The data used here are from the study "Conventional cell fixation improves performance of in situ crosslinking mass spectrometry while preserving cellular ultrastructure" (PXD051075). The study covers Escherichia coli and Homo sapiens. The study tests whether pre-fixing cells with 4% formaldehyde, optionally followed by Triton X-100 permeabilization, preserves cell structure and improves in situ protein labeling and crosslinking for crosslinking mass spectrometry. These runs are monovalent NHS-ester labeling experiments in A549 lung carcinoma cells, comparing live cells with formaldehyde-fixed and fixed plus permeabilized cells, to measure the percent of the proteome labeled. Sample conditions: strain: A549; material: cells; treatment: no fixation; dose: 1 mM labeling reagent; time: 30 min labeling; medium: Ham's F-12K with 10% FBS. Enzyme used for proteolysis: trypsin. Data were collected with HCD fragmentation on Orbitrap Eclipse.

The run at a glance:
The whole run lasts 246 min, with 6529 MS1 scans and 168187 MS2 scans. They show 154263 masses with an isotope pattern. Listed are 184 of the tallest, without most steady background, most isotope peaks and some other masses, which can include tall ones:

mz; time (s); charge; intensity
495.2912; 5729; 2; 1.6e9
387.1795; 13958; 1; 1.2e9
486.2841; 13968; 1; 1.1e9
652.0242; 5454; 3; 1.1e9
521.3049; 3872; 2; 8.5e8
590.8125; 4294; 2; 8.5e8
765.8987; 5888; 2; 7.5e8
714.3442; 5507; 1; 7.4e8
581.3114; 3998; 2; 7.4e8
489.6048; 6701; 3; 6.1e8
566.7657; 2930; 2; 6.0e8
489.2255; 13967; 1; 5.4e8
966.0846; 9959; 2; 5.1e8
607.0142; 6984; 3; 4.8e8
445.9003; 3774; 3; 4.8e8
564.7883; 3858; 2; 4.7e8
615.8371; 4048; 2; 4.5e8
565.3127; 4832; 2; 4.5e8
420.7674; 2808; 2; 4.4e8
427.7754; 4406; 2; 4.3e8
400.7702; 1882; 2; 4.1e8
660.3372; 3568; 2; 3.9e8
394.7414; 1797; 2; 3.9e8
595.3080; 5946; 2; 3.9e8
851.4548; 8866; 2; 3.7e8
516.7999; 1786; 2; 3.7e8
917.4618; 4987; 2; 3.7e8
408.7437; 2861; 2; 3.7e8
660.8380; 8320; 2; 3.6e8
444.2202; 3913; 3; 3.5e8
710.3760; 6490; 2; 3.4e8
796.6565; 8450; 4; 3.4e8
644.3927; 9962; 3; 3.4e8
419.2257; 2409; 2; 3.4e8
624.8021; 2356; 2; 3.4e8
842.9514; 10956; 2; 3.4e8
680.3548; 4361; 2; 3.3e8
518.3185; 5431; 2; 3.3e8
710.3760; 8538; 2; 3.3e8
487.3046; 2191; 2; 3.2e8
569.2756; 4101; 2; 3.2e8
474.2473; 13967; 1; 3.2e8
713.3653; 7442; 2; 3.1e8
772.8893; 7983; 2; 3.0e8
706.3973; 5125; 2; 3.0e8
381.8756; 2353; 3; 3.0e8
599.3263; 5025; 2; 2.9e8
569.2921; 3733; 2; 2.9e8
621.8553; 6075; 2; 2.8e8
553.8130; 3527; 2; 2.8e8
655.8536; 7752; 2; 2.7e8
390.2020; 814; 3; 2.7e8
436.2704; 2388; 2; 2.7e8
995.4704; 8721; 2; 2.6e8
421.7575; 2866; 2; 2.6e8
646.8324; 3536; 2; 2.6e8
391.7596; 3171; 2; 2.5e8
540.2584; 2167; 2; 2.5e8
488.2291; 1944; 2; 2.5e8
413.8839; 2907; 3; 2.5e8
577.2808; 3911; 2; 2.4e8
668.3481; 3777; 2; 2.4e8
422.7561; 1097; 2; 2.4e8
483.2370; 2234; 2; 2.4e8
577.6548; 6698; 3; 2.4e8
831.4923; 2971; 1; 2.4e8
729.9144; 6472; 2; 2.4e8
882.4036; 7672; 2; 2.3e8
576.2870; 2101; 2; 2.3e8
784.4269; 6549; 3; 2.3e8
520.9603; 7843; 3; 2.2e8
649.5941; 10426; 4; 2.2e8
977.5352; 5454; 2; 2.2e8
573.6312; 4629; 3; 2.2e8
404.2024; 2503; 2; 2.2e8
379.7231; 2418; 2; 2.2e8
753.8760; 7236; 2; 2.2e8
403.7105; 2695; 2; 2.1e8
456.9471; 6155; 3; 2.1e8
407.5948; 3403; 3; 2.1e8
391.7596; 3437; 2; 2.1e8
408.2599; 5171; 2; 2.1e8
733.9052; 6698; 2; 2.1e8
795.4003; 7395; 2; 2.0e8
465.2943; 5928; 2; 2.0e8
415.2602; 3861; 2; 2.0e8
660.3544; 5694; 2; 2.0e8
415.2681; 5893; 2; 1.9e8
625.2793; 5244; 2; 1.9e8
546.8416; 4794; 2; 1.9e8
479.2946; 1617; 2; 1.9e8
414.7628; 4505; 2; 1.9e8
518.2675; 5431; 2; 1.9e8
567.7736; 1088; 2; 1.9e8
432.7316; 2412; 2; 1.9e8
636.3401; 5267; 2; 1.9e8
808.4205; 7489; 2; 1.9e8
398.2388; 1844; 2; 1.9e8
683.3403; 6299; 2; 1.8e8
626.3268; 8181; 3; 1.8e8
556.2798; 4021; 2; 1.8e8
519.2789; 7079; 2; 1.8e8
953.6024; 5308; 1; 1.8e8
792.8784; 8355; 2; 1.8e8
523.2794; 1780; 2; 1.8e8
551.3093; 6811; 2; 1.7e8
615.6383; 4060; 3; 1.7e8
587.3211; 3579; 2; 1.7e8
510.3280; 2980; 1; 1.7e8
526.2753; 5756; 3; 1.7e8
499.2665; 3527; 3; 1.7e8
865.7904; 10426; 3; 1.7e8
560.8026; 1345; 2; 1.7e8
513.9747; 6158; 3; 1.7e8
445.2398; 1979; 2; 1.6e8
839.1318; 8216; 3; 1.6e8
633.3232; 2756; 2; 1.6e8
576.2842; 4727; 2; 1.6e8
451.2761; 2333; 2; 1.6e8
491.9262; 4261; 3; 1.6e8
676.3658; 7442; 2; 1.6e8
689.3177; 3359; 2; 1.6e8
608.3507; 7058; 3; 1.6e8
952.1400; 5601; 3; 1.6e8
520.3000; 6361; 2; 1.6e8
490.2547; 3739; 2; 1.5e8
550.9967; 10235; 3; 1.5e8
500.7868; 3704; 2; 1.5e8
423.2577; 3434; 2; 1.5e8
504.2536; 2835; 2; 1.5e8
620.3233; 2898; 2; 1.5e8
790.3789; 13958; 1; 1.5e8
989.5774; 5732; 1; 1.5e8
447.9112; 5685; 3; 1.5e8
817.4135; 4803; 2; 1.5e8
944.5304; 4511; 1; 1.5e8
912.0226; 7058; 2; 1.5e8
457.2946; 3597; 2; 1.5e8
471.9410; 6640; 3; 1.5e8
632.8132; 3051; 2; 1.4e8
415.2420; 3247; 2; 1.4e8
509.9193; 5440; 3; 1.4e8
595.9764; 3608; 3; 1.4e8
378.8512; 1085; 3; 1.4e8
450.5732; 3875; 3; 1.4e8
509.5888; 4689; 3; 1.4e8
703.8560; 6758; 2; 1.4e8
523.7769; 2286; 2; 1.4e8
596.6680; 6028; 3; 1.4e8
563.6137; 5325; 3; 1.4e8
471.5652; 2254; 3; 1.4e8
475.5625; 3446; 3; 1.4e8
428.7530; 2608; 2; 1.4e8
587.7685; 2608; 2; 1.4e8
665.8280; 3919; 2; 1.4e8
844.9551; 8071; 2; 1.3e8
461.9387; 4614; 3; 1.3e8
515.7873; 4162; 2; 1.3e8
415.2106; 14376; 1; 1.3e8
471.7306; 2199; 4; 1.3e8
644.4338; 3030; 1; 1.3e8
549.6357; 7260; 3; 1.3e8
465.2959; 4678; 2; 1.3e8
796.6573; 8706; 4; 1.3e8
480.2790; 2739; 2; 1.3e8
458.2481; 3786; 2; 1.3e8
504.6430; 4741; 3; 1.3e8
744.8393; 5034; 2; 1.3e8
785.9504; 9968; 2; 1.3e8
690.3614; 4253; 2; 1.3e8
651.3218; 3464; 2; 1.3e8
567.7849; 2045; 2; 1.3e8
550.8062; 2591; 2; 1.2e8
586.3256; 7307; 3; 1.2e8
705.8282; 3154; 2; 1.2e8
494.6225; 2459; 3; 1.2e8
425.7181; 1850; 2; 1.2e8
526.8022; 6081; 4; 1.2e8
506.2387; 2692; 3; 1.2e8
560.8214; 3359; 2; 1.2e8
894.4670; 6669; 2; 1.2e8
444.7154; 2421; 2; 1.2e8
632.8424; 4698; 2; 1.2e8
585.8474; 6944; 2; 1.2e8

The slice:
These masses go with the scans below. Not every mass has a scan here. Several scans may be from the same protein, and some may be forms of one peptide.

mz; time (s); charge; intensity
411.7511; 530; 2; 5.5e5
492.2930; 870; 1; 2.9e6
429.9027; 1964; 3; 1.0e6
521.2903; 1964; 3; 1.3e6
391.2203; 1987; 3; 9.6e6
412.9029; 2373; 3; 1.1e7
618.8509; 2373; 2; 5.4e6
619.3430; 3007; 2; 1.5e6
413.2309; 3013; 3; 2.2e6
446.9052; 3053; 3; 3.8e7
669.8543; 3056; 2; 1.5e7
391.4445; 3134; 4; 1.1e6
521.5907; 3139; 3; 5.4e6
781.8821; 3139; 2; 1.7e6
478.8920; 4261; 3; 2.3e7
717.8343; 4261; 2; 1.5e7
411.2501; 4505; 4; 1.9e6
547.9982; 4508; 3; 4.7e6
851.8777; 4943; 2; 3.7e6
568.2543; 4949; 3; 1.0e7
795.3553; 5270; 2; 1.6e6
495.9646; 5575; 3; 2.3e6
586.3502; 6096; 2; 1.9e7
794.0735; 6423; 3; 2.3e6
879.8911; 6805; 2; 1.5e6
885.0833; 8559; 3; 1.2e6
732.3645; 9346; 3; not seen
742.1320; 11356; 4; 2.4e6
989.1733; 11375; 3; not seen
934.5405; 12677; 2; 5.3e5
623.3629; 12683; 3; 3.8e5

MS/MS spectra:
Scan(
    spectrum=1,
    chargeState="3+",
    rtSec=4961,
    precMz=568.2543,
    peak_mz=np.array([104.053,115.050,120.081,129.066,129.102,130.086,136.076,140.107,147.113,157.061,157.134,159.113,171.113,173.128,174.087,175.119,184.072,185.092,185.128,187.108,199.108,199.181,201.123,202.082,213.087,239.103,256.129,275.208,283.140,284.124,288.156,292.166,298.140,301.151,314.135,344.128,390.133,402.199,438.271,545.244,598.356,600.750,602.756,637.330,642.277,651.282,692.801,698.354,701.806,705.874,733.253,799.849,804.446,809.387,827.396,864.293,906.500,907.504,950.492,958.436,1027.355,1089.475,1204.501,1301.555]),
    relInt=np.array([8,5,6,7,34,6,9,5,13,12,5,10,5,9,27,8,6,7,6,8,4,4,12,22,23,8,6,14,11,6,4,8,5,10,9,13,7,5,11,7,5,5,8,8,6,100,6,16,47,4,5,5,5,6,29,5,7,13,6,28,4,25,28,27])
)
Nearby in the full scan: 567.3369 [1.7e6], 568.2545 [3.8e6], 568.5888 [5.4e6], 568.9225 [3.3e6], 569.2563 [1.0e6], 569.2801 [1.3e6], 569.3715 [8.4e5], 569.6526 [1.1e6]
Possible identities:
- NSVTPDMMEEMYKK 99%
Fragment ions: 104.05 Imm-M, 129.10 y(1)-H2O, 130.09 y(1)-NH3, 136.08 Imm-Y, 147.11 y(1), 159.11 SV-CO internal, 171.11 TP-CO internal, 173.13 VT-CO internal, 174.09 a(2), 184.07 b(2)-H2O, 185.09 PD-CO internal, 187.11 SV internal, 199.11 TP internal, 201.12 VT internal, 202.08 b(2), 213.09 PD internal, 275.21 y(2), 283.14 b(3)-H2O, 284.12 b(3)-NH3, 288.16 SVT internal, 292.17 YK internal, 301.15 b(3), 314.14 TPD internal, 344.13 PDM internal, 390.13 MEE internal, 402.20 b(4), 438.27 y(3), 545.24 y(8)²⁺, 602.76 y(9)²⁺, 642.28 y(10)-H2O²⁺, 651.28 y(10)²⁺, 692.80 y(11)-H2O²⁺, 698.35 y(5), 701.81 y(11)²⁺, 733.25 PDMMEE internal, 809.39 y(6)-H2O, 827.40 y(6), 958.44 y(7), 1089.48 y(8), 1204.50 y(9), 1301.56 y(10)

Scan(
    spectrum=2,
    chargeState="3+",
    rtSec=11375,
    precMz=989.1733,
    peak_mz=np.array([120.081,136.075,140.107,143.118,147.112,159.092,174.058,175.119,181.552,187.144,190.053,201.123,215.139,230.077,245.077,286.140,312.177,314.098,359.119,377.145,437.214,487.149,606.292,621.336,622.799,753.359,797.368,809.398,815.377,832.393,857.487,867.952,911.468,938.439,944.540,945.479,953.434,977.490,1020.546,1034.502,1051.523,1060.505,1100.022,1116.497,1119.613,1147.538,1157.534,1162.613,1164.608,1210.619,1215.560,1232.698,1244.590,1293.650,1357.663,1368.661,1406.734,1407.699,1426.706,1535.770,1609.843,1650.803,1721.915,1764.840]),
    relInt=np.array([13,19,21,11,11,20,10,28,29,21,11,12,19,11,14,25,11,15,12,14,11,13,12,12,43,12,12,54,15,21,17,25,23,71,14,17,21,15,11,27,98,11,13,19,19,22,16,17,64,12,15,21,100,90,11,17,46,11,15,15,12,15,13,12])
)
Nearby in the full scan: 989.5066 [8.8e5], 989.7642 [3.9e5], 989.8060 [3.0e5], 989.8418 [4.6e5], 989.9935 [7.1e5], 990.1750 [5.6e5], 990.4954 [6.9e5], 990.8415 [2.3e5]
Possible identities:
- GLDISNVK[Propionyl]HVINFDLPSDIEEYVHR 85%
Fragment ions: 120.08 Imm-F, 136.08 Imm-Y, 143.12 a(2), 175.12 y(1), 286.14 b(3), 312.18 y(2), 377.15 NFD internal, 622.80 y(10)²⁺, 832.39 y(6), 945.48 y(7), 1020.55 b(9), 1060.51 y(8), 1119.61 b(10), 1147.54 y(9), 1232.70 b(11), 1244.59 y(10), 1357.66 y(11), 1721.92 b(15)

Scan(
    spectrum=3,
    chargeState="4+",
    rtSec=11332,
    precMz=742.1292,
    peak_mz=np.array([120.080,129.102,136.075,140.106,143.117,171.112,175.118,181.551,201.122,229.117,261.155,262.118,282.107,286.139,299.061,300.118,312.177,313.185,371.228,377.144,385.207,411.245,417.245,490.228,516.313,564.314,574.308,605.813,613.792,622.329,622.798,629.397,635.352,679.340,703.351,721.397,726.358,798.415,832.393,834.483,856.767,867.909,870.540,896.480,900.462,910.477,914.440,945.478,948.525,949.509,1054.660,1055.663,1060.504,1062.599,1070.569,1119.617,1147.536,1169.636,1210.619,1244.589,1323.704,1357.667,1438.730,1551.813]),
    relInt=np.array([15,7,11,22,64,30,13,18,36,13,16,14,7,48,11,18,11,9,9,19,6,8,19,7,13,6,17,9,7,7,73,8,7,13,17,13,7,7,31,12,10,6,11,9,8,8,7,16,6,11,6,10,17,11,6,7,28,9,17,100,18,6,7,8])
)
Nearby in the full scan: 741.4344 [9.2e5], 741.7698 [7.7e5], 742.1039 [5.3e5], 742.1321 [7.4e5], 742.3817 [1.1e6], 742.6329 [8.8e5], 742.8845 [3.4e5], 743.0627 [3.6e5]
The same neutral mass as scan 2, in a different charge state. The peaks in common include that scan's y(2), y(6), y(7), y(8), y(9), y(10), y(10)²⁺ and y(11).
Possible identities:
- GLDISNVK[Propionyl]HVINFDLPSDIEEYVHR 85%
Fragment ions: 120.08 Imm-F, 136.08 Imm-Y, 143.12 a(2), 171.11 b(2), 175.12 y(1), 201.12 IS internal, 229.12 LD internal, 262.12 NF internal, 282.11 PSD-H2O internal, 286.14 b(3), 300.12 PSD internal, 312.18 y(2), 377.14 NFD internal, 411.25 y(3), 490.23 INFD internal, 574.31 y(4), 613.79 y(10)-H2O²⁺, 622.80 y(10)²⁺, 679.34 y(11)²⁺, 703.35 y(5), 832.39 y(6), 945.48 y(7), 1060.50 y(8), 1119.62 b(10), 1147.54 y(9), 1244.59 y(10), 1357.67 y(11)

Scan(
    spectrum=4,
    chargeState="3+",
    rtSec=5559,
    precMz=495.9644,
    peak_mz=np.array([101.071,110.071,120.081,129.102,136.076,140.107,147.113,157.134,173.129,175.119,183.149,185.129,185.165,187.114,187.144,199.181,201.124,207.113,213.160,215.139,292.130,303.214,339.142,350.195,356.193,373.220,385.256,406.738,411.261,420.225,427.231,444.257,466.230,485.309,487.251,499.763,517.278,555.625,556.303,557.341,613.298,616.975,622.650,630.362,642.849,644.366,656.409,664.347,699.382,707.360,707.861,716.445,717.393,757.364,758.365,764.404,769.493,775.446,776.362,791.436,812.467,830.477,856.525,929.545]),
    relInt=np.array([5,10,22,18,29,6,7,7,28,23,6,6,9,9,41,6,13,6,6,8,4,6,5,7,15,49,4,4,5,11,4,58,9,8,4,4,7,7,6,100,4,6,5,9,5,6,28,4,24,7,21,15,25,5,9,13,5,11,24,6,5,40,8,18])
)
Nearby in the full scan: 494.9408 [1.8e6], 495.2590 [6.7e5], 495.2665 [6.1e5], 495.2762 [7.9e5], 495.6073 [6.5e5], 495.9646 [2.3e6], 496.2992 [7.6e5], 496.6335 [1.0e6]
Possible identities:
- KQYPISLVLAPTR 99%
Fragment ions: 101.07 Imm-Q, 120.08 b(2)-H2O²⁺, 136.08 Imm-Y, 157.13 LA-CO internal, 173.13 IS-CO internal, 175.12 y(1), 185.13 LA internal, 185.17 LV-CO internal, 187.11 y(3)²⁺, 201.12 IS internal, 213.16 LV internal, 292.13 QY internal, 350.20 b(6)-H2O²⁺, 356.19 y(3)-NH3, 373.22 y(3), 406.74 b(7)-H2O²⁺, 411.26 PISL internal, 420.23 b(3), 427.23 y(4)-NH3, 444.26 y(4), 485.31 y(9)²⁺, 517.28 b(4), 557.34 y(5), 630.36 b(5), 656.41 y(6), 699.38 b(6)-H2O, 717.39 b(6), 769.49 y(7), 812.47 b(7)-H2O, 830.48 b(7), 856.53 y(8), 929.55 b(8)

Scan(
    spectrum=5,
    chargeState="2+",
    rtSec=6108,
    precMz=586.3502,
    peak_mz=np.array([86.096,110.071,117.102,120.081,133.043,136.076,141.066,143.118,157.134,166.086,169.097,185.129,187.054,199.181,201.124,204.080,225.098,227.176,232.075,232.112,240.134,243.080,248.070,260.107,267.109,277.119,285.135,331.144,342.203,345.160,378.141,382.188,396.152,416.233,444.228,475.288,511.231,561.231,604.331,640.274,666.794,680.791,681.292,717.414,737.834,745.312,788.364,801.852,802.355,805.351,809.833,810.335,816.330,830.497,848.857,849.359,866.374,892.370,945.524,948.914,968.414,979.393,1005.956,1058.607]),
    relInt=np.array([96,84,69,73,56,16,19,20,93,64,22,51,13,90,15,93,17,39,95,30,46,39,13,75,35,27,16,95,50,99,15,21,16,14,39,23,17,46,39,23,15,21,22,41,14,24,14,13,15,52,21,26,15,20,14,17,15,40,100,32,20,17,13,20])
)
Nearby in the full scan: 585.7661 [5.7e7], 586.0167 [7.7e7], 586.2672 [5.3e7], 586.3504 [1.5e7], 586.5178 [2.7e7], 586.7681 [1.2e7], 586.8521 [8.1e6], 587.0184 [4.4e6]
Possible identities:
- LDILISELQK 60%
- LIDLISELQK 30%
Fragment ions (top candidate): 86.10 Imm-L/I, 201.12 a(2), 342.20 b(3), 604.33 y(5), 717.41 y(6), 830.50 y(7), 1058.61 y(9)

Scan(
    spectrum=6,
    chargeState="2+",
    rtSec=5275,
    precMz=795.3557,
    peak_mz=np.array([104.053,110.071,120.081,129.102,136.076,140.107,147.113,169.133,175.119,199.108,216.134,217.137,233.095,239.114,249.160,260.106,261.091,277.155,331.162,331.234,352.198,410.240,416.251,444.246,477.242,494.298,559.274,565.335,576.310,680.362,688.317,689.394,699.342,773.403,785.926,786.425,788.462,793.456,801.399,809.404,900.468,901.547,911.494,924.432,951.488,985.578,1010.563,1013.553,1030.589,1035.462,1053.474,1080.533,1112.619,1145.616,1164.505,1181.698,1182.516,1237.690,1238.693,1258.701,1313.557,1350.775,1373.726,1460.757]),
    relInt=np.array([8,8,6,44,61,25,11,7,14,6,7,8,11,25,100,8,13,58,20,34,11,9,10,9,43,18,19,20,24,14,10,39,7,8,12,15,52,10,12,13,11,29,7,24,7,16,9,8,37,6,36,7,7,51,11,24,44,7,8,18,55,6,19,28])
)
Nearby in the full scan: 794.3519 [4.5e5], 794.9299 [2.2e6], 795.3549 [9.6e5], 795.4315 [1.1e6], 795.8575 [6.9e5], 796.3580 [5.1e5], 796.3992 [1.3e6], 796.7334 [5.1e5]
Possible identities:
- YLMEEDEDAYK[Propionyl]K 90%
Fragment ions: 104.05 Imm-M, 129.10 y(1)-H2O, 136.08 Imm-Y, 147.11 y(1), 249.16 a(2), 277.16 b(2), 331.23 y(2), 494.30 y(3), 565.34 y(4), 680.36 y(5), 809.40 y(6), 924.43 y(7), 1035.46 y(8)-H2O, 1053.47 y(8), 1164.51 y(9)-H2O, 1182.52 y(9), 1313.56 y(10)

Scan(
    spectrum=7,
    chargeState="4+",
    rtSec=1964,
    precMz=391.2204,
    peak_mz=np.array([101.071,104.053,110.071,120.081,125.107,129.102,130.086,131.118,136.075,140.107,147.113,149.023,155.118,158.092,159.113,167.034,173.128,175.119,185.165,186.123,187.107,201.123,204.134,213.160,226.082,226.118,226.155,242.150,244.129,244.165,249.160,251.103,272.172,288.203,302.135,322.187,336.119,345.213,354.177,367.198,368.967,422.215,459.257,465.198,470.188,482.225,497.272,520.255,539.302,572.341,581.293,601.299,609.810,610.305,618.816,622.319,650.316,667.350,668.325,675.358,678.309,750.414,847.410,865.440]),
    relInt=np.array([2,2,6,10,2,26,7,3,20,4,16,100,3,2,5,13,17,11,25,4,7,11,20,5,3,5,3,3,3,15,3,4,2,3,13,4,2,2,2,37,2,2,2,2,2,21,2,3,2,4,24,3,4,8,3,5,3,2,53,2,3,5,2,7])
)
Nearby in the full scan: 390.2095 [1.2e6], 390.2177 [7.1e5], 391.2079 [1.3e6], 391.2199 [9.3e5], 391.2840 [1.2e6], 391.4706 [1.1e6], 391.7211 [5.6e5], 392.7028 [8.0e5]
Possible identities:
- LVIQDKN[Deamidated]KYNTPK 99%
Fragment ions: 101.07 Imm-Q, 129.10 y(1)-H2O, 130.09 y(1)-NH3, 136.08 Imm-Y, 147.11 y(1), 185.17 a(2), 213.16 b(2), 226.16 y(2)-H2O, 244.17 y(2), 345.21 y(3), 367.20 y(6)-NH3²⁺, 459.26 y(4), 497.27 y(8)²⁺, 609.81 y(10)-H2O²⁺, 610.31 y(10)-NH3²⁺, 618.82 y(10)²⁺, 622.32 y(5), 675.36 y(11)²⁺, 750.41 y(6), 865.44 y(7)

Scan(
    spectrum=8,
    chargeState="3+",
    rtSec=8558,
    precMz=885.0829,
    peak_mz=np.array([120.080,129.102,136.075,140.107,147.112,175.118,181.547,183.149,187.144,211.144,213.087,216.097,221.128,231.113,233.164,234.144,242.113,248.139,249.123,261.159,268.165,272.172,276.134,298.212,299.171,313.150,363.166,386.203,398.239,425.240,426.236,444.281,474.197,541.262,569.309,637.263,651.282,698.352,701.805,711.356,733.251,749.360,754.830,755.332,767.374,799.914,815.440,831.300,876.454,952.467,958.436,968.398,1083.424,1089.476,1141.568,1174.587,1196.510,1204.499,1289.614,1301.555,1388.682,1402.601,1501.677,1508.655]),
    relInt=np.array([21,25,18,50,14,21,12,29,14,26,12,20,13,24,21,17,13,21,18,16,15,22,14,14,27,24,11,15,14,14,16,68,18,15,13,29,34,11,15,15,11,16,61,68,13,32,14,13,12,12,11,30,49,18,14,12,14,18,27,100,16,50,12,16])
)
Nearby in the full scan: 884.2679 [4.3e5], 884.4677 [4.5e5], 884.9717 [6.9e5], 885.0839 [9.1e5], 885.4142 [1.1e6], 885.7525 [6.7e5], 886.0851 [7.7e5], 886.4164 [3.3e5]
Compared with scan 1, this peptide measures about 950.49 Da heavier. Recurring here: scan 1's y(1), y(5), y(7), y(8), y(9), y(10), y(10)²⁺ and y(11)²⁺.
Possible identities:
- QFSQYIK[Propionyl]NSVTPDMMEEMYKK 85%
Fragment ions: 120.08 Imm-F, 129.10 y(1)-H2O, 136.08 Imm-Y, 147.11 y(1), 248.14 a(2), 276.13 b(2), 363.17 b(3), 386.20 K[Propionyl]NS internal, 474.20 b(4)-NH3, 569.31 y(4), 637.26 b(5)-NH3, 651.28 y(10)²⁺, 698.35 y(5), 701.81 y(11)²⁺, 733.25 PDMMEE internal, 749.36 b(6)-H2O, 767.37 b(6), 958.44 y(7), 1089.48 y(8), 1204.50 y(9), 1301.56 y(10), 1402.60 y(11), 1501.68 y(12)

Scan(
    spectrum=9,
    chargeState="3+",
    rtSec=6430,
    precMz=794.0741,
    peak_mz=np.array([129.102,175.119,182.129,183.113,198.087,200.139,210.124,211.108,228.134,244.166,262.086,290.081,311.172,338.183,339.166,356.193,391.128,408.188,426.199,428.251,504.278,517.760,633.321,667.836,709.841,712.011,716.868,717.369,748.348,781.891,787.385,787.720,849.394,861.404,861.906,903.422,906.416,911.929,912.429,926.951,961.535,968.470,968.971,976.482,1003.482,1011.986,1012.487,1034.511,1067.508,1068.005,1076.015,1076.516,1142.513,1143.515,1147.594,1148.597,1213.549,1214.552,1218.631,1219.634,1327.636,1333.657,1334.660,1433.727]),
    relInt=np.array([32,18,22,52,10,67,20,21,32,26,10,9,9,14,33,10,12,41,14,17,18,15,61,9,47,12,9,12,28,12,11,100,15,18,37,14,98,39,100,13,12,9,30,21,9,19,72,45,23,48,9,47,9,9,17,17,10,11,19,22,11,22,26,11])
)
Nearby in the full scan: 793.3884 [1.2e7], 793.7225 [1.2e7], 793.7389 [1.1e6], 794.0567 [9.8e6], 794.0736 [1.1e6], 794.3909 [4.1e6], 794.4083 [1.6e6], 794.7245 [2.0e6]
Possible identities:
- TLSAYQQRVTALQEE[Carbamidomethyl]C[Carbamidomethyl]RAAK 20%
- TLSAYQQRVTALQE[Carbamidomethyl]EC[Carbamidomethyl]RAAK 20%
Fragment ions (top candidate): 129.10 y(1)-H2O, 200.14 y(2)-H2O, 716.87 y(12)²⁺, 717.37 y(12)²⁺ 13C, 968.47 b(16)²⁺, 1148.60 b(10), 1219.63 b(11), 1333.66 y(11), 1334.66 y(11) 13C

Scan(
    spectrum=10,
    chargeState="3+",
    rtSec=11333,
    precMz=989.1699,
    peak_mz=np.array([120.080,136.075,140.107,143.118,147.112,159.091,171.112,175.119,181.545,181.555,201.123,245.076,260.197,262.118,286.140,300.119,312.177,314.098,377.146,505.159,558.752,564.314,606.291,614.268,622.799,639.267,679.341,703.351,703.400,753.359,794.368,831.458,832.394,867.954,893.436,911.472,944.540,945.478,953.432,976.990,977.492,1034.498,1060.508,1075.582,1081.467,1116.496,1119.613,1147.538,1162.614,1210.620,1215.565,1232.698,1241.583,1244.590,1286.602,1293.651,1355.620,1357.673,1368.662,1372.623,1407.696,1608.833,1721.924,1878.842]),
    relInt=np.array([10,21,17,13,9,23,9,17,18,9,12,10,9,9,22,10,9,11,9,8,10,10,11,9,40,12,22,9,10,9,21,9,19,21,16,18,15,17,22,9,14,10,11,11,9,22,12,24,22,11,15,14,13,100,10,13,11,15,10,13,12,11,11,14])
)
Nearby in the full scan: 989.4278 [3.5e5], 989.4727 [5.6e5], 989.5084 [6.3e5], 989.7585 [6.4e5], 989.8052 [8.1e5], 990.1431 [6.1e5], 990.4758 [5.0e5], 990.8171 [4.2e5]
Same neutral mass as scan 3, at another charge and at about the same time. The peaks in common include scan 3's y(6), y(7), y(8), y(9), y(10), y(10)²⁺, y(11) and y(11)²⁺.
Possible identities:
- GLDISNVK[Propionyl]HVINFDLPSDIEEYVHR 80%
Fragment ions: 120.08 Imm-F, 136.08 Imm-Y, 143.12 a(2), 171.11 b(2), 175.12 y(1), 201.12 IS internal, 262.12 NF internal, 286.14 b(3), 300.12 PSD internal, 312.18 y(2), 377.15 NFD internal, 622.80 y(10)²⁺, 679.34 y(11)²⁺, 703.35 y(5), 832.39 y(6), 945.48 y(7), 1060.51 y(8), 1119.61 b(10), 1147.54 y(9), 1232.70 b(11), 1244.59 y(10), 1357.67 y(11), 1608.83 b(14), 1721.92 b(15)

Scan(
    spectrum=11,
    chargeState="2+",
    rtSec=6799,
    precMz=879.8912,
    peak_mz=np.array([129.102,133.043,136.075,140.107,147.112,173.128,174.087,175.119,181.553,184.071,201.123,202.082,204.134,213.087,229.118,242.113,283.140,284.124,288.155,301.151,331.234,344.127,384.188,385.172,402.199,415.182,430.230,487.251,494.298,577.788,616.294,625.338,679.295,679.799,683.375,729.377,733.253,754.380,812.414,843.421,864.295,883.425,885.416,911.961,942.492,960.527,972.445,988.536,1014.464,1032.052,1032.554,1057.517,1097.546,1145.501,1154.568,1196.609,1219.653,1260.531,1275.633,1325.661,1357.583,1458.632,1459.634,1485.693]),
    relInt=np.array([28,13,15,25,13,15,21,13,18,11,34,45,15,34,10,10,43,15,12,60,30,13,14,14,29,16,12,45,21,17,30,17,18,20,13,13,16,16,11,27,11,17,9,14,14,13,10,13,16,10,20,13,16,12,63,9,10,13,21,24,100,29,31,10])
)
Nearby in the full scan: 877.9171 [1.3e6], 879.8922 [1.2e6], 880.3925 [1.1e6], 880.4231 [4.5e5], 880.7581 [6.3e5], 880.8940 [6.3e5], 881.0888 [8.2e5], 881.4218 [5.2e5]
Against scan 1, the neutral mass is about 56.03 Da heavier. Shared peaks include that scan's b(2), b(3), b(4) and y(1). Shifted by that mass: that scan's y(2) to 331.23, y(3) to 494.30, y(5) to 754.38, y(6) to 883.43, y(7) to 1014.46.
Possible identities:
- NSVTPDMMEEMYK[Propionyl]K 90%
Fragment ions: 129.10 y(1)-H2O, 136.08 Imm-Y, 147.11 y(1), 173.13 VT-CO internal, 174.09 a(2), 184.07 b(2)-H2O, 201.12 VT internal, 202.08 b(2), 213.09 PD internal, 283.14 b(3)-H2O, 284.12 b(3)-NH3, 288.16 SVT internal, 301.15 b(3), 331.23 y(2), 344.13 PDM internal, 384.19 b(4)-H2O, 385.17 b(4)-NH3, 402.20 b(4), 494.30 y(3), 625.34 y(4), 679.30 y(10)²⁺, 679.80 y(10)²⁺ 13C, 733.25 PDMMEE internal, 754.38 y(5), 883.43 y(6), 1014.46 y(7), 1145.50 y(8), 1260.53 y(9), 1357.58 y(10), 1458.63 y(11), 1459.63 y(11) 13C

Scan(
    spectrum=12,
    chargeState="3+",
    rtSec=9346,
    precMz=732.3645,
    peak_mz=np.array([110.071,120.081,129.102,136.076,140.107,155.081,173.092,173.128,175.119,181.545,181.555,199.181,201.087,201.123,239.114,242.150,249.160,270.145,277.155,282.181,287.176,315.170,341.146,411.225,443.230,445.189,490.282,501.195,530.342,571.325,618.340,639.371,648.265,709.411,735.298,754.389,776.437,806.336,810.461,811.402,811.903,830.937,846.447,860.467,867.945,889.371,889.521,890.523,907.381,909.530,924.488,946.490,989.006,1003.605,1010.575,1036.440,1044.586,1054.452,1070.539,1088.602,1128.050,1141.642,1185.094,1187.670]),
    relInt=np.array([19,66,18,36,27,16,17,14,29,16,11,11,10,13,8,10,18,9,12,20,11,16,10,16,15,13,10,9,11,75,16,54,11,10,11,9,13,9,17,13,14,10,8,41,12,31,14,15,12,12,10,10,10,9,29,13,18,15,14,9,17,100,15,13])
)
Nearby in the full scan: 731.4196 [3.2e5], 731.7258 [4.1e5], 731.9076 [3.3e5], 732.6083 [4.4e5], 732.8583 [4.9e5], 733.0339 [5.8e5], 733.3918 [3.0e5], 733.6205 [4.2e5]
Possible identities:
- HTMMFSATFPK[Propionyl]EIQMLAR 90%
Fragment ions: 110.07 Imm-H, 120.08 Imm-F, 155.08 AT-H2O internal, 173.09 AT internal, 175.12 y(1), 239.11 b(2), 242.15 IQ internal, 282.18 PK[Propionyl] internal, 411.23 PK[Propionyl]E internal, 445.19 b(8)-H2O²⁺, 490.28 y(4), 501.20 b(4), 571.33 y(9)²⁺, 618.34 y(5), 648.27 b(5), 735.30 b(6), 806.34 b(7), 860.47 y(7), 889.37 b(8)-H2O, 907.38 b(8), 1036.44 b(9)-H2O, 1044.59 y(8), 1054.45 b(9), 1141.64 y(9)

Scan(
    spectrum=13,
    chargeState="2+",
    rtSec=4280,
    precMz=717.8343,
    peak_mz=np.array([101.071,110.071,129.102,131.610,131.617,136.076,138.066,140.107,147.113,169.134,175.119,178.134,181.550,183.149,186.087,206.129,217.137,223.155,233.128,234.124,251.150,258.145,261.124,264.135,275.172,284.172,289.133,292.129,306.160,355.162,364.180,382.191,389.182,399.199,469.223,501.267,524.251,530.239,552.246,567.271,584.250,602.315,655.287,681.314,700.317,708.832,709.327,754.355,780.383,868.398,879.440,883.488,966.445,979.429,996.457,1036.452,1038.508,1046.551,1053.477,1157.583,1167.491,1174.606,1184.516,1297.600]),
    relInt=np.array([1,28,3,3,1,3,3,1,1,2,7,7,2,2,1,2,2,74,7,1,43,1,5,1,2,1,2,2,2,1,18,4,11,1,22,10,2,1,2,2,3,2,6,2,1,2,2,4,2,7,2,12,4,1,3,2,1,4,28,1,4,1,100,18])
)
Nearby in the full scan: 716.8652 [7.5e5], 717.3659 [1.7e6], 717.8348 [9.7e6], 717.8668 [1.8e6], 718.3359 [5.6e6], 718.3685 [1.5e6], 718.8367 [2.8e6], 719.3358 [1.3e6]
Possible identities:
- HIMGQNVADYMR 99%
Fragment ions: 101.07 Imm-Q, 110.07 Imm-H, 136.08 Imm-Y, 175.12 y(1), 186.09 GQ internal, 223.16 a(2), 251.15 b(2), 289.13 y(2)-NH3, 306.16 y(2), 364.18 b(3)-H2O, 382.19 b(3), 399.20 GQNV internal, 469.22 y(3), 567.27 b(5), 584.25 y(4), 655.29 y(5), 681.31 b(6), 708.83 p-H2O²⁺, 709.33 p-NH3²⁺, 754.36 y(6), 780.38 b(7), 868.40 y(7), 966.45 b(9), 979.43 y(8)-NH3, 996.46 y(8), 1036.45 y(9)-NH3, 1053.48 y(9), 1167.49 y(10)-NH3, 1184.52 y(10), 1297.60 y(11)
Likely also present: PYQYPALTPEQK (2+), giving 147.11 y(1), 261.12 b(2), 275.17 y(2), 389.18 b(3), 501.27 y(4), 552.25 b(4), 602.32 y(5), 883.49 y(8), 1046.55 y(9), 1174.61 y(10)

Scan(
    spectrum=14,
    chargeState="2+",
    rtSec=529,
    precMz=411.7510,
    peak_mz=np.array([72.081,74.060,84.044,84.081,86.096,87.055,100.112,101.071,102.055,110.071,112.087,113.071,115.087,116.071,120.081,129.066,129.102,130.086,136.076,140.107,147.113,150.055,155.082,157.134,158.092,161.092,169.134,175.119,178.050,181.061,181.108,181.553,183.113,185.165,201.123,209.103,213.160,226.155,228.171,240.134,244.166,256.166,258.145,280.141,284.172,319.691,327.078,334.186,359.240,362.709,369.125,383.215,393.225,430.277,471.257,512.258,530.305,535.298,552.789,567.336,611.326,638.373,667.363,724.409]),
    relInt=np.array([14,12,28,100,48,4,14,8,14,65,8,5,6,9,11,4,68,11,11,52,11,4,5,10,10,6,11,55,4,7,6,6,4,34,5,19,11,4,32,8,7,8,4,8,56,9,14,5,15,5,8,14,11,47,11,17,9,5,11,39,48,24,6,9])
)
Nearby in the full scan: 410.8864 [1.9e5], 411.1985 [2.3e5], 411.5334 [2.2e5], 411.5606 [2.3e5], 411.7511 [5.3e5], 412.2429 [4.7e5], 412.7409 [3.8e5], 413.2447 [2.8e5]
Possible identities:
- K[Propionyl]AHAAIR 90%
Fragment ions: 86.10 Imm-L/I, 110.07 Imm-H, 112.09 Imm-R-NH3, 157.13 a(1), 158.09 y(1)-NH3, 175.12 y(1), 228.17 a(2), 256.17 b(2), 280.14 AHA internal, 284.17 y(5)²⁺, 319.69 y(6)²⁺, 359.24 y(3), 393.23 b(3), 430.28 y(4), 535.30 b(5), 567.34 y(5), 638.37 y(6)

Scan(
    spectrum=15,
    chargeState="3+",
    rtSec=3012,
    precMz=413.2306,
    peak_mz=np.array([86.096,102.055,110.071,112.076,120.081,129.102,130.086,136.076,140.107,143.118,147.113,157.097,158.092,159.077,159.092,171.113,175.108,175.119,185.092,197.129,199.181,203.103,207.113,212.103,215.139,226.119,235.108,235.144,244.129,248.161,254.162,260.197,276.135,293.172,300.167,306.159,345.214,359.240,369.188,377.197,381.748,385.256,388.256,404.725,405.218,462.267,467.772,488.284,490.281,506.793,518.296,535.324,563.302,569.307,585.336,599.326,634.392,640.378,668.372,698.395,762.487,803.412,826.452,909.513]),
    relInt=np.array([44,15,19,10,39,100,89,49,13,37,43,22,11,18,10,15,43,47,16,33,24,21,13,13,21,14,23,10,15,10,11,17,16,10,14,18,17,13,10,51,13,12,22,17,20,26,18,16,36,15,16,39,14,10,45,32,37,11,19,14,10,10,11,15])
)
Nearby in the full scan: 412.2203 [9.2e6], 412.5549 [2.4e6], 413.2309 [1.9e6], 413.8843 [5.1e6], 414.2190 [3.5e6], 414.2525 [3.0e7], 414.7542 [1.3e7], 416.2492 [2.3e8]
Possible identities:
- TTTGN[Deamidated]KVFGALK 98%
Fragment ions: 86.10 Imm-L/I, 120.08 Imm-F, 129.10 y(1)-H2O, 130.09 y(1)-NH3, 147.11 y(1), 175.11 a(2), 185.09 b(2)-H2O, 203.10 b(2), 260.20 y(2), 276.14 FGA internal, 381.75 y(7)²⁺, 388.26 y(4), 467.77 y(9)²⁺, 518.30 y(10)²⁺, 535.32 y(5), 634.39 y(6), 762.49 y(7)

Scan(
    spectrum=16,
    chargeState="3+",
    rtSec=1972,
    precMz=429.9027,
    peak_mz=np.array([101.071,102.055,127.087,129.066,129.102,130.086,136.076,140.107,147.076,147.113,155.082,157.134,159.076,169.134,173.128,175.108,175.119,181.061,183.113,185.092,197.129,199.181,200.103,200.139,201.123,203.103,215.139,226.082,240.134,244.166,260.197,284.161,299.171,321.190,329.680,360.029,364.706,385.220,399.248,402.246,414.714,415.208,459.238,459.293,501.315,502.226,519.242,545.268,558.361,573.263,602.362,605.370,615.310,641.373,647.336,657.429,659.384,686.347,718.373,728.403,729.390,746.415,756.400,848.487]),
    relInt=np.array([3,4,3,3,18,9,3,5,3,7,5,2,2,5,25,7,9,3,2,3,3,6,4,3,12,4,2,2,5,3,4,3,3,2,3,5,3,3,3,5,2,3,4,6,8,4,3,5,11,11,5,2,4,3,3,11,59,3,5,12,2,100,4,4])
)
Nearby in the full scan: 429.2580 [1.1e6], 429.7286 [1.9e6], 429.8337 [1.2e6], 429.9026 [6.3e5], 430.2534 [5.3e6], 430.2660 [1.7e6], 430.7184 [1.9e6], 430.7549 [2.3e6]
Possible identities:
- ENPVYEKK[Propionyl]PK 20%
- ENPVYEK[Propionyl]KPK 15%
Fragment ions (top candidate): 102.06 a(1), 129.10 y(1)-H2O, 130.09 y(1)-NH3, 136.08 Imm-Y, 147.11 y(1), 226.08 b(2)-H2O, 244.17 y(2), 848.49 y(6)

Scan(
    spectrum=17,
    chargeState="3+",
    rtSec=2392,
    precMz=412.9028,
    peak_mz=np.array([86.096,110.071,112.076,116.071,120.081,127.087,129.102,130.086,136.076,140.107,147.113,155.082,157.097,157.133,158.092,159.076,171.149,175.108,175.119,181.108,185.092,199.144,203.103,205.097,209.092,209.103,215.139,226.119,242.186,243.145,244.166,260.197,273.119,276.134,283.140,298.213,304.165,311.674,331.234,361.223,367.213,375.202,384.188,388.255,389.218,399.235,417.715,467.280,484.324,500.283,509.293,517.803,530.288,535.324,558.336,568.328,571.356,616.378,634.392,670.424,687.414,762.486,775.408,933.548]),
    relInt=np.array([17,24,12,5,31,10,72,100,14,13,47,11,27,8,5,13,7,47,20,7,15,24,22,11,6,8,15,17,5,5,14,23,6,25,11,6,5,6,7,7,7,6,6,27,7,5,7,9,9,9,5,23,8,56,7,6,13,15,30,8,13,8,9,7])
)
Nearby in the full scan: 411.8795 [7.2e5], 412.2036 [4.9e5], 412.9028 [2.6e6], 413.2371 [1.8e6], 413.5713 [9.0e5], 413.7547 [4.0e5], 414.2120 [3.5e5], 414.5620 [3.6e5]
Compared with scan 15, the neutral mass is about 0.98 Da lighter. Shared peaks include that scan's b(2), y(1), y(2), y(4), y(5), y(6) and y(7). Shifted by that mass, divided by the ion's charge: scan 15's y(9)²⁺ to 467.28, y(10)²⁺ to 517.80.
Possible identities:
- TTTGNKVFGALK 99%
Fragment ions: 86.10 Imm-L/I, 120.08 Imm-F, 129.10 y(1)-H2O, 130.09 y(1)-NH3, 147.11 y(1), 159.08 TG internal, 175.11 a(2), 185.09 b(2)-H2O, 203.10 b(2), 205.10 FG internal, 242.19 y(2)-H2O, 243.15 NK internal, 260.20 y(2), 273.12 TGN internal, 276.13 FGA internal, 304.17 VFG internal, 331.23 y(3), 375.20 VFGA internal, 388.26 y(4), 389.22 FGAL internal, 399.24 GNKV internal, 467.28 y(9)²⁺, 509.29 y(10)-NH3²⁺, 517.80 y(10)²⁺, 535.32 y(5), 568.33 y(11)²⁺, 634.39 y(6), 762.49 y(7), 933.55 y(9)

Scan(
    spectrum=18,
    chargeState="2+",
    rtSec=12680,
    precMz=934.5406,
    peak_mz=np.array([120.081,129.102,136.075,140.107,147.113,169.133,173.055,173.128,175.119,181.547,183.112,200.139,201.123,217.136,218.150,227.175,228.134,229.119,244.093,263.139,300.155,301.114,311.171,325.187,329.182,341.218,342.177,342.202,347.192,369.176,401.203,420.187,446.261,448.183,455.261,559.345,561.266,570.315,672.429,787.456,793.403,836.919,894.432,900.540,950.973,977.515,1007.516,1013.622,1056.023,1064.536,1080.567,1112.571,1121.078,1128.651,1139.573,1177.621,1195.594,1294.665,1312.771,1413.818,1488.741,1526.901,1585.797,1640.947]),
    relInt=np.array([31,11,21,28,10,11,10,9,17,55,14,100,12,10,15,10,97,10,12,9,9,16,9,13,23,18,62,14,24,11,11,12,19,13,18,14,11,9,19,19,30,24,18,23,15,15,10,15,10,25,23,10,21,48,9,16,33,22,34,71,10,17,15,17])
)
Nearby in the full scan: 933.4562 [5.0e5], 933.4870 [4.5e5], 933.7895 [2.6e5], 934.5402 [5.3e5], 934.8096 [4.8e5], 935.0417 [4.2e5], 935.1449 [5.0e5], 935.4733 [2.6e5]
Possible identities:
- NINITK[Propionyl]DLLDLLVEAK 90%
Fragment ions: 129.10 y(1)-H2O, 147.11 y(1), 200.14 a(2), 201.12 y(2)-NH3, 218.15 y(2), 227.18 LL internal, 228.13 b(2), 229.12 DL internal, 300.16 K[Propionyl]D internal, 329.18 y(3)-H2O, 341.22 INI internal, 342.18 b(3), 342.20 DLL internal, 347.19 y(3), 401.20 TK[Propionyl]D internal, 446.26 y(4), 455.26 b(4), 559.35 y(5), 672.43 y(6), 787.46 y(7), 900.54 y(8), 1013.62 y(9), 1128.65 y(10), 1312.77 y(11), 1413.82 y(12), 1526.90 y(13), 1640.95 y(14)

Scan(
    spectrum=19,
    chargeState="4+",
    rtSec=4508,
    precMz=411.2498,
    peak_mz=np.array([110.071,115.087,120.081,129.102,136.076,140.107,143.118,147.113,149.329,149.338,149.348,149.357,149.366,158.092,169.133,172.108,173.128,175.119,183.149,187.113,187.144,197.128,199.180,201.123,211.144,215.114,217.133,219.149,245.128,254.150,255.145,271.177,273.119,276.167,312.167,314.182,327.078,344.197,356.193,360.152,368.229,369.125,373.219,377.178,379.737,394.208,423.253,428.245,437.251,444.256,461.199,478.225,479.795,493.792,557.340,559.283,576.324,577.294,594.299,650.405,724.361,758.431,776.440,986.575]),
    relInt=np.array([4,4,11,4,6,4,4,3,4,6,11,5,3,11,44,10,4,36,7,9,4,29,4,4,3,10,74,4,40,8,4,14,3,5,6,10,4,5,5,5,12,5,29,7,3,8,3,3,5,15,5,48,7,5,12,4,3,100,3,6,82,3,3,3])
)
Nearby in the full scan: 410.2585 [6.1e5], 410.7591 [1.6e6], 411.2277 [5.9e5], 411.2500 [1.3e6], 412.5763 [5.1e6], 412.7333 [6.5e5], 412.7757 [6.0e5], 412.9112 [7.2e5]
Relative to scan 4, the neutral mass is about 156.10 Da heavier. The peaks in common include that scan's y(1), y(3), y(3)²⁺, y(4) and y(5). Moved by the same mass: scan 4's b(3) to 576.32 (b(4) here), b(7) to 986.58 (b(8) here).
Possible identities:
- RKQYPISLVLAPTR 99%
Fragment ions: 136.08 Imm-Y, 158.09 y(1)-NH3, 175.12 y(1), 187.11 y(3)²⁺, 276.17 y(2), 356.19 y(3)-NH3, 373.22 y(3), 428.25 b(7)-H2O²⁺, 437.25 b(7)²⁺, 444.26 y(4), 493.79 b(8)²⁺, 557.34 y(5), 576.32 b(4), 986.58 b(8)

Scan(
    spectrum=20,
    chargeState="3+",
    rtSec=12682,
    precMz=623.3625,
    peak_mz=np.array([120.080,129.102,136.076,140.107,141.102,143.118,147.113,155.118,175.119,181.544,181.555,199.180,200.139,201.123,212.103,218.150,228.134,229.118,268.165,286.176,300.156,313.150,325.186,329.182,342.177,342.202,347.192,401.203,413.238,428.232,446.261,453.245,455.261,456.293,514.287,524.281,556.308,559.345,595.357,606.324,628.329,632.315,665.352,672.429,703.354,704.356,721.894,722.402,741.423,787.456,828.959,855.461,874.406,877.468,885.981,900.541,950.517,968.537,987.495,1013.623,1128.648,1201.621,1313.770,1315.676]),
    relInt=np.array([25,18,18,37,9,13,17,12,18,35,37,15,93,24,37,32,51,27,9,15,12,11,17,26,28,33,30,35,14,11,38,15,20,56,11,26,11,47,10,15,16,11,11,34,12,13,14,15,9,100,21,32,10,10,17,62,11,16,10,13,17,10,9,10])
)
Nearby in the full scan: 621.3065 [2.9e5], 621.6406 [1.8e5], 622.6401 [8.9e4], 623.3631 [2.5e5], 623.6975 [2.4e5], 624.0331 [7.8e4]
Same neutral mass as scan 18, in a different charge state and at about the same time. Recurring here: scan 18's y(3), y(4), y(5), y(6), y(7), y(8), y(9) and y(10).
Possible identities:
- NINITK[Propionyl]DLLDLLVEAK 90%
Fragment ions: 129.10 y(1)-H2O, 147.11 y(1), 200.14 a(2), 201.12 y(2)-NH3, 218.15 y(2), 228.13 b(2), 229.12 DL internal, 268.17 TK[Propionyl]-H2O internal, 286.18 TK[Propionyl] internal, 300.16 K[Propionyl]D internal, 329.18 y(3)-H2O, 342.18 b(3), 342.20 DLL internal, 347.19 y(3), 401.20 TK[Propionyl]D internal, 413.24 K[Propionyl]DL internal, 428.23 b(7)²⁺, 446.26 y(4), 455.26 b(4), 514.29 ITK[Propionyl]D internal, 556.31 b(5), 559.35 y(5), 672.43 y(6), 787.46 y(7), 855.46 b(7), 900.54 y(8), 968.54 b(8), 1013.62 y(9), 1128.65 y(10)

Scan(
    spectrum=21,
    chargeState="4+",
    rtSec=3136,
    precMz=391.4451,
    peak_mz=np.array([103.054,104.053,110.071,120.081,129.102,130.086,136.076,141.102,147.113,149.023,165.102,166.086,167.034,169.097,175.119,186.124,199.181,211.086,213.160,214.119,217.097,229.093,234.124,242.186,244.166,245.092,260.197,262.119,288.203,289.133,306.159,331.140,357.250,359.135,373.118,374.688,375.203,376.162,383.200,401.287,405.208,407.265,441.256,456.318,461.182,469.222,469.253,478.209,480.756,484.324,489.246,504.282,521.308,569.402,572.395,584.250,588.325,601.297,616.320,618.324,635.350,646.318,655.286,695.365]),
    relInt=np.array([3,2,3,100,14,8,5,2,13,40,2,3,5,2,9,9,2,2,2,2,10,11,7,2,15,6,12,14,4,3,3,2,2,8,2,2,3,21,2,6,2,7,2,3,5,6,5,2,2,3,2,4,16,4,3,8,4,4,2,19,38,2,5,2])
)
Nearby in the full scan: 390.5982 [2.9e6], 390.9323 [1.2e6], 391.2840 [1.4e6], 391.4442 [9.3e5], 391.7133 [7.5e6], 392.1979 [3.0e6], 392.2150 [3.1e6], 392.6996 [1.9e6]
Against scan 13, this peptide measures about 128.10 Da heavier. Recurring here: scan 13's y(1), y(2), y(3), y(4) and y(5). Moved by the same mass: that scan's b(5) to 695.37 (b(6) here).
Possible identities:
- KHIMGQNVADYMR 90%
Fragment ions: 104.05 Imm-M, 110.07 Imm-H, 136.08 Imm-Y, 175.12 y(1), 289.13 y(2)-NH3, 306.16 y(2), 405.21 b(7)²⁺, 469.22 y(3), 584.25 y(4), 655.29 y(5), 695.37 b(6)

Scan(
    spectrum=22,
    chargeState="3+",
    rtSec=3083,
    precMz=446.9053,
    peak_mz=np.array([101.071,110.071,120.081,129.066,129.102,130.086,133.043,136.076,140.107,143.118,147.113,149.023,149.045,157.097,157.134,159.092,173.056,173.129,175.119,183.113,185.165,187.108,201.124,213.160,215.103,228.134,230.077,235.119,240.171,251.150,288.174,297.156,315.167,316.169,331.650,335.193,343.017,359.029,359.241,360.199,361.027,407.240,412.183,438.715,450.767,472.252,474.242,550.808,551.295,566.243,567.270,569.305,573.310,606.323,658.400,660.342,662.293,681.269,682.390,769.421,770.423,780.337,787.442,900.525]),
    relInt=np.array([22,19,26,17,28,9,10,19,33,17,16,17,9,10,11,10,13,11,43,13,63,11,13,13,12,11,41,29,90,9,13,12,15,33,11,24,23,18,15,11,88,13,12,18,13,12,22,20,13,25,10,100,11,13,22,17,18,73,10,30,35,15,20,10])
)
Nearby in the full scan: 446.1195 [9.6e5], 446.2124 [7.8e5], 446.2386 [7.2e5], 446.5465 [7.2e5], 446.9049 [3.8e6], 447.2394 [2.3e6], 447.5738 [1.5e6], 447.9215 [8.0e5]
Possible identities:
- GAVDGGLSIPHSTK 99%
Fragment ions: 101.07 a(2), 110.07 Imm-H, 129.07 b(2), 129.10 y(1)-H2O, 130.09 y(1)-NH3, 147.11 y(1), 228.13 b(3), 230.08 DGG internal, 315.17 GGLS internal, 335.19 y(3), 472.25 y(4), 551.30 y(5)-H2O, 569.31 y(5), 682.39 y(6), 769.42 y(7)

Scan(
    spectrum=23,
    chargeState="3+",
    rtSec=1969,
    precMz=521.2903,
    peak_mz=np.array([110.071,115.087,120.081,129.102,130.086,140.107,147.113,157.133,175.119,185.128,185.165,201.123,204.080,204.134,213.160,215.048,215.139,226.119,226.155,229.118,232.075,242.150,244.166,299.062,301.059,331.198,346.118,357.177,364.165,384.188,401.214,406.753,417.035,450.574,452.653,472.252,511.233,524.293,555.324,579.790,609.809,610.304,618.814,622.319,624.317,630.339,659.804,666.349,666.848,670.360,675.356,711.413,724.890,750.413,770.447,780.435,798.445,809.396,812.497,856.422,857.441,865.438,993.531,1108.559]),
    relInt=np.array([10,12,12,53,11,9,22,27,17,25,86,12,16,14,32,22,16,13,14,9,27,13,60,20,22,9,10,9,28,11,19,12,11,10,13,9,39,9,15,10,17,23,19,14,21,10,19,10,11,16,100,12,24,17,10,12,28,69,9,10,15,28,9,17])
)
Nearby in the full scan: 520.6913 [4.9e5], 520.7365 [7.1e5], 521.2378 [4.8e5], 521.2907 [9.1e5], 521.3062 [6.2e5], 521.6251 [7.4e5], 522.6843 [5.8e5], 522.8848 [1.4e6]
The same neutral mass as scan 7, at another charge and at about the same time. Recurring here: that scan's b(2), y(1), y(2), y(5), y(6), y(7), y(10)²⁺ and y(11)²⁺.
Possible identities:
- LVIQDKN[Deamidated]KYNTPK 99%
Fragment ions: 129.10 y(1)-H2O, 130.09 y(1)-NH3, 147.11 y(1), 185.17 a(2), 213.16 b(2), 226.16 y(2)-H2O, 244.17 y(2), 357.18 IQD internal, 450.57 y(11)³⁺, 609.81 y(10)-H2O²⁺, 610.30 y(10)-NH3²⁺, 618.81 y(10)²⁺, 622.32 y(5), 666.35 y(11)-H2O²⁺, 666.85 y(11)-NH3²⁺, 675.36 y(11)²⁺, 724.89 y(12)²⁺, 750.41 y(6), 865.44 y(7), 993.53 y(8), 1108.56 y(9)

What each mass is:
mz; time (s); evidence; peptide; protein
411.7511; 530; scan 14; K[Propionyl]AHAAIR; RPL5
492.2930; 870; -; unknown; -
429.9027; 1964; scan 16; ENPVYEKK[Propionyl]PK (only a guess); RPL5, if the peptide is right
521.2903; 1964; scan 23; LVIQDKN[Deamidated]KYNTPK; RPL5
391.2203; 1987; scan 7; LVIQDKN[Deamidated]KYNTPK; RPL5
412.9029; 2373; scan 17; TTTGNKVFGALK; RPL5
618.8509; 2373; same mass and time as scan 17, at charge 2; TTTGNKVFGALK; RPL5
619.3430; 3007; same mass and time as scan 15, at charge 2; TTTGN[Deamidated]KVFGALK; RPL5
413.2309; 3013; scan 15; TTTGN[Deamidated]KVFGALK; RPL5
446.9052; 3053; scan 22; GAVDGGLSIPHSTK; RPL5
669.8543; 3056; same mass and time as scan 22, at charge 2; GAVDGGLSIPHSTK; RPL5
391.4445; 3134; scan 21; KHIMGQNVADYMR; RPL5
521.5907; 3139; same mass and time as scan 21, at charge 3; KHIMGQNVADYMR; RPL5
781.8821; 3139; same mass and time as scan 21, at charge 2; KHIMGQNVADYMR; RPL5
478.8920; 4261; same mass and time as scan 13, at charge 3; HIMGQNVADYMR; RPL5
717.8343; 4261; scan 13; HIMGQNVADYMR; RPL5
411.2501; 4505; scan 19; RKQYPISLVLAPTR; DDX3X (or a close relative)
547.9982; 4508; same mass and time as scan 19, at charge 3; RKQYPISLVLAPTR; DDX3X (or a close relative)
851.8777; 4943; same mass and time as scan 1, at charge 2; NSVTPDMMEEMYKK; RPL5
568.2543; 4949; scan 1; NSVTPDMMEEMYKK; RPL5
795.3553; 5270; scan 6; YLMEEDEDAYK[Propionyl]K; RPL5
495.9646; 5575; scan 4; KQYPISLVLAPTR; DDX3X (or a close relative)
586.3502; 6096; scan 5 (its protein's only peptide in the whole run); LDILISELQK (uncertain); Uncharacterized protein (A0A2Z6FL91), if the peptide is right (rests on one peptide)
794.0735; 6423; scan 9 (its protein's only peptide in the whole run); TLSAYQQRVTALQEE[Carbamidomethyl]C[Carbamidomethyl]RAAK (only a guess); GCC2, if the peptide is right (rests on one peptide)
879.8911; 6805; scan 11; NSVTPDMMEEMYK[Propionyl]K; RPL5
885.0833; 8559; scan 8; QFSQYIK[Propionyl]NSVTPDMMEEMYKK; RPL5
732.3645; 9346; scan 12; HTMMFSATFPK[Propionyl]EIQMLAR; DDX3X (or a close relative)
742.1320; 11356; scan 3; GLDISNVK[Propionyl]HVINFDLPSDIEEYVHR; DDX3X
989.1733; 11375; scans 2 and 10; GLDISNVK[Propionyl]HVINFDLPSDIEEYVHR; DDX3X
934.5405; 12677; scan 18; NINITK[Propionyl]DLLDLLVEAK; DDX3X
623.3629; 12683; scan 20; NINITK[Propionyl]DLLDLLVEAK; DDX3X

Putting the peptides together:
- Scans 1, 6, 7, 8, 11, 13, 14, 15, 17, 21, 22 and 23: 9 peptides of Large ribosomal subunit protein uL18 (RPL5, P46777). These scans cover residues 36-48, 153-178 and 197-248 of its 297 residues. Scan 16 may belong here too.
- Scans 2, 3, 4, 12, 18, 19 and 20: 5 peptides of ATP-dependent RNA helicase DDX3X (DDX3X, O00571). These scans cover residues 263-276, 377-394, 504-528 and 549-564 of its 662 residues. 3 of the peptides could also come from a close relative. Scan 10 may belong here too.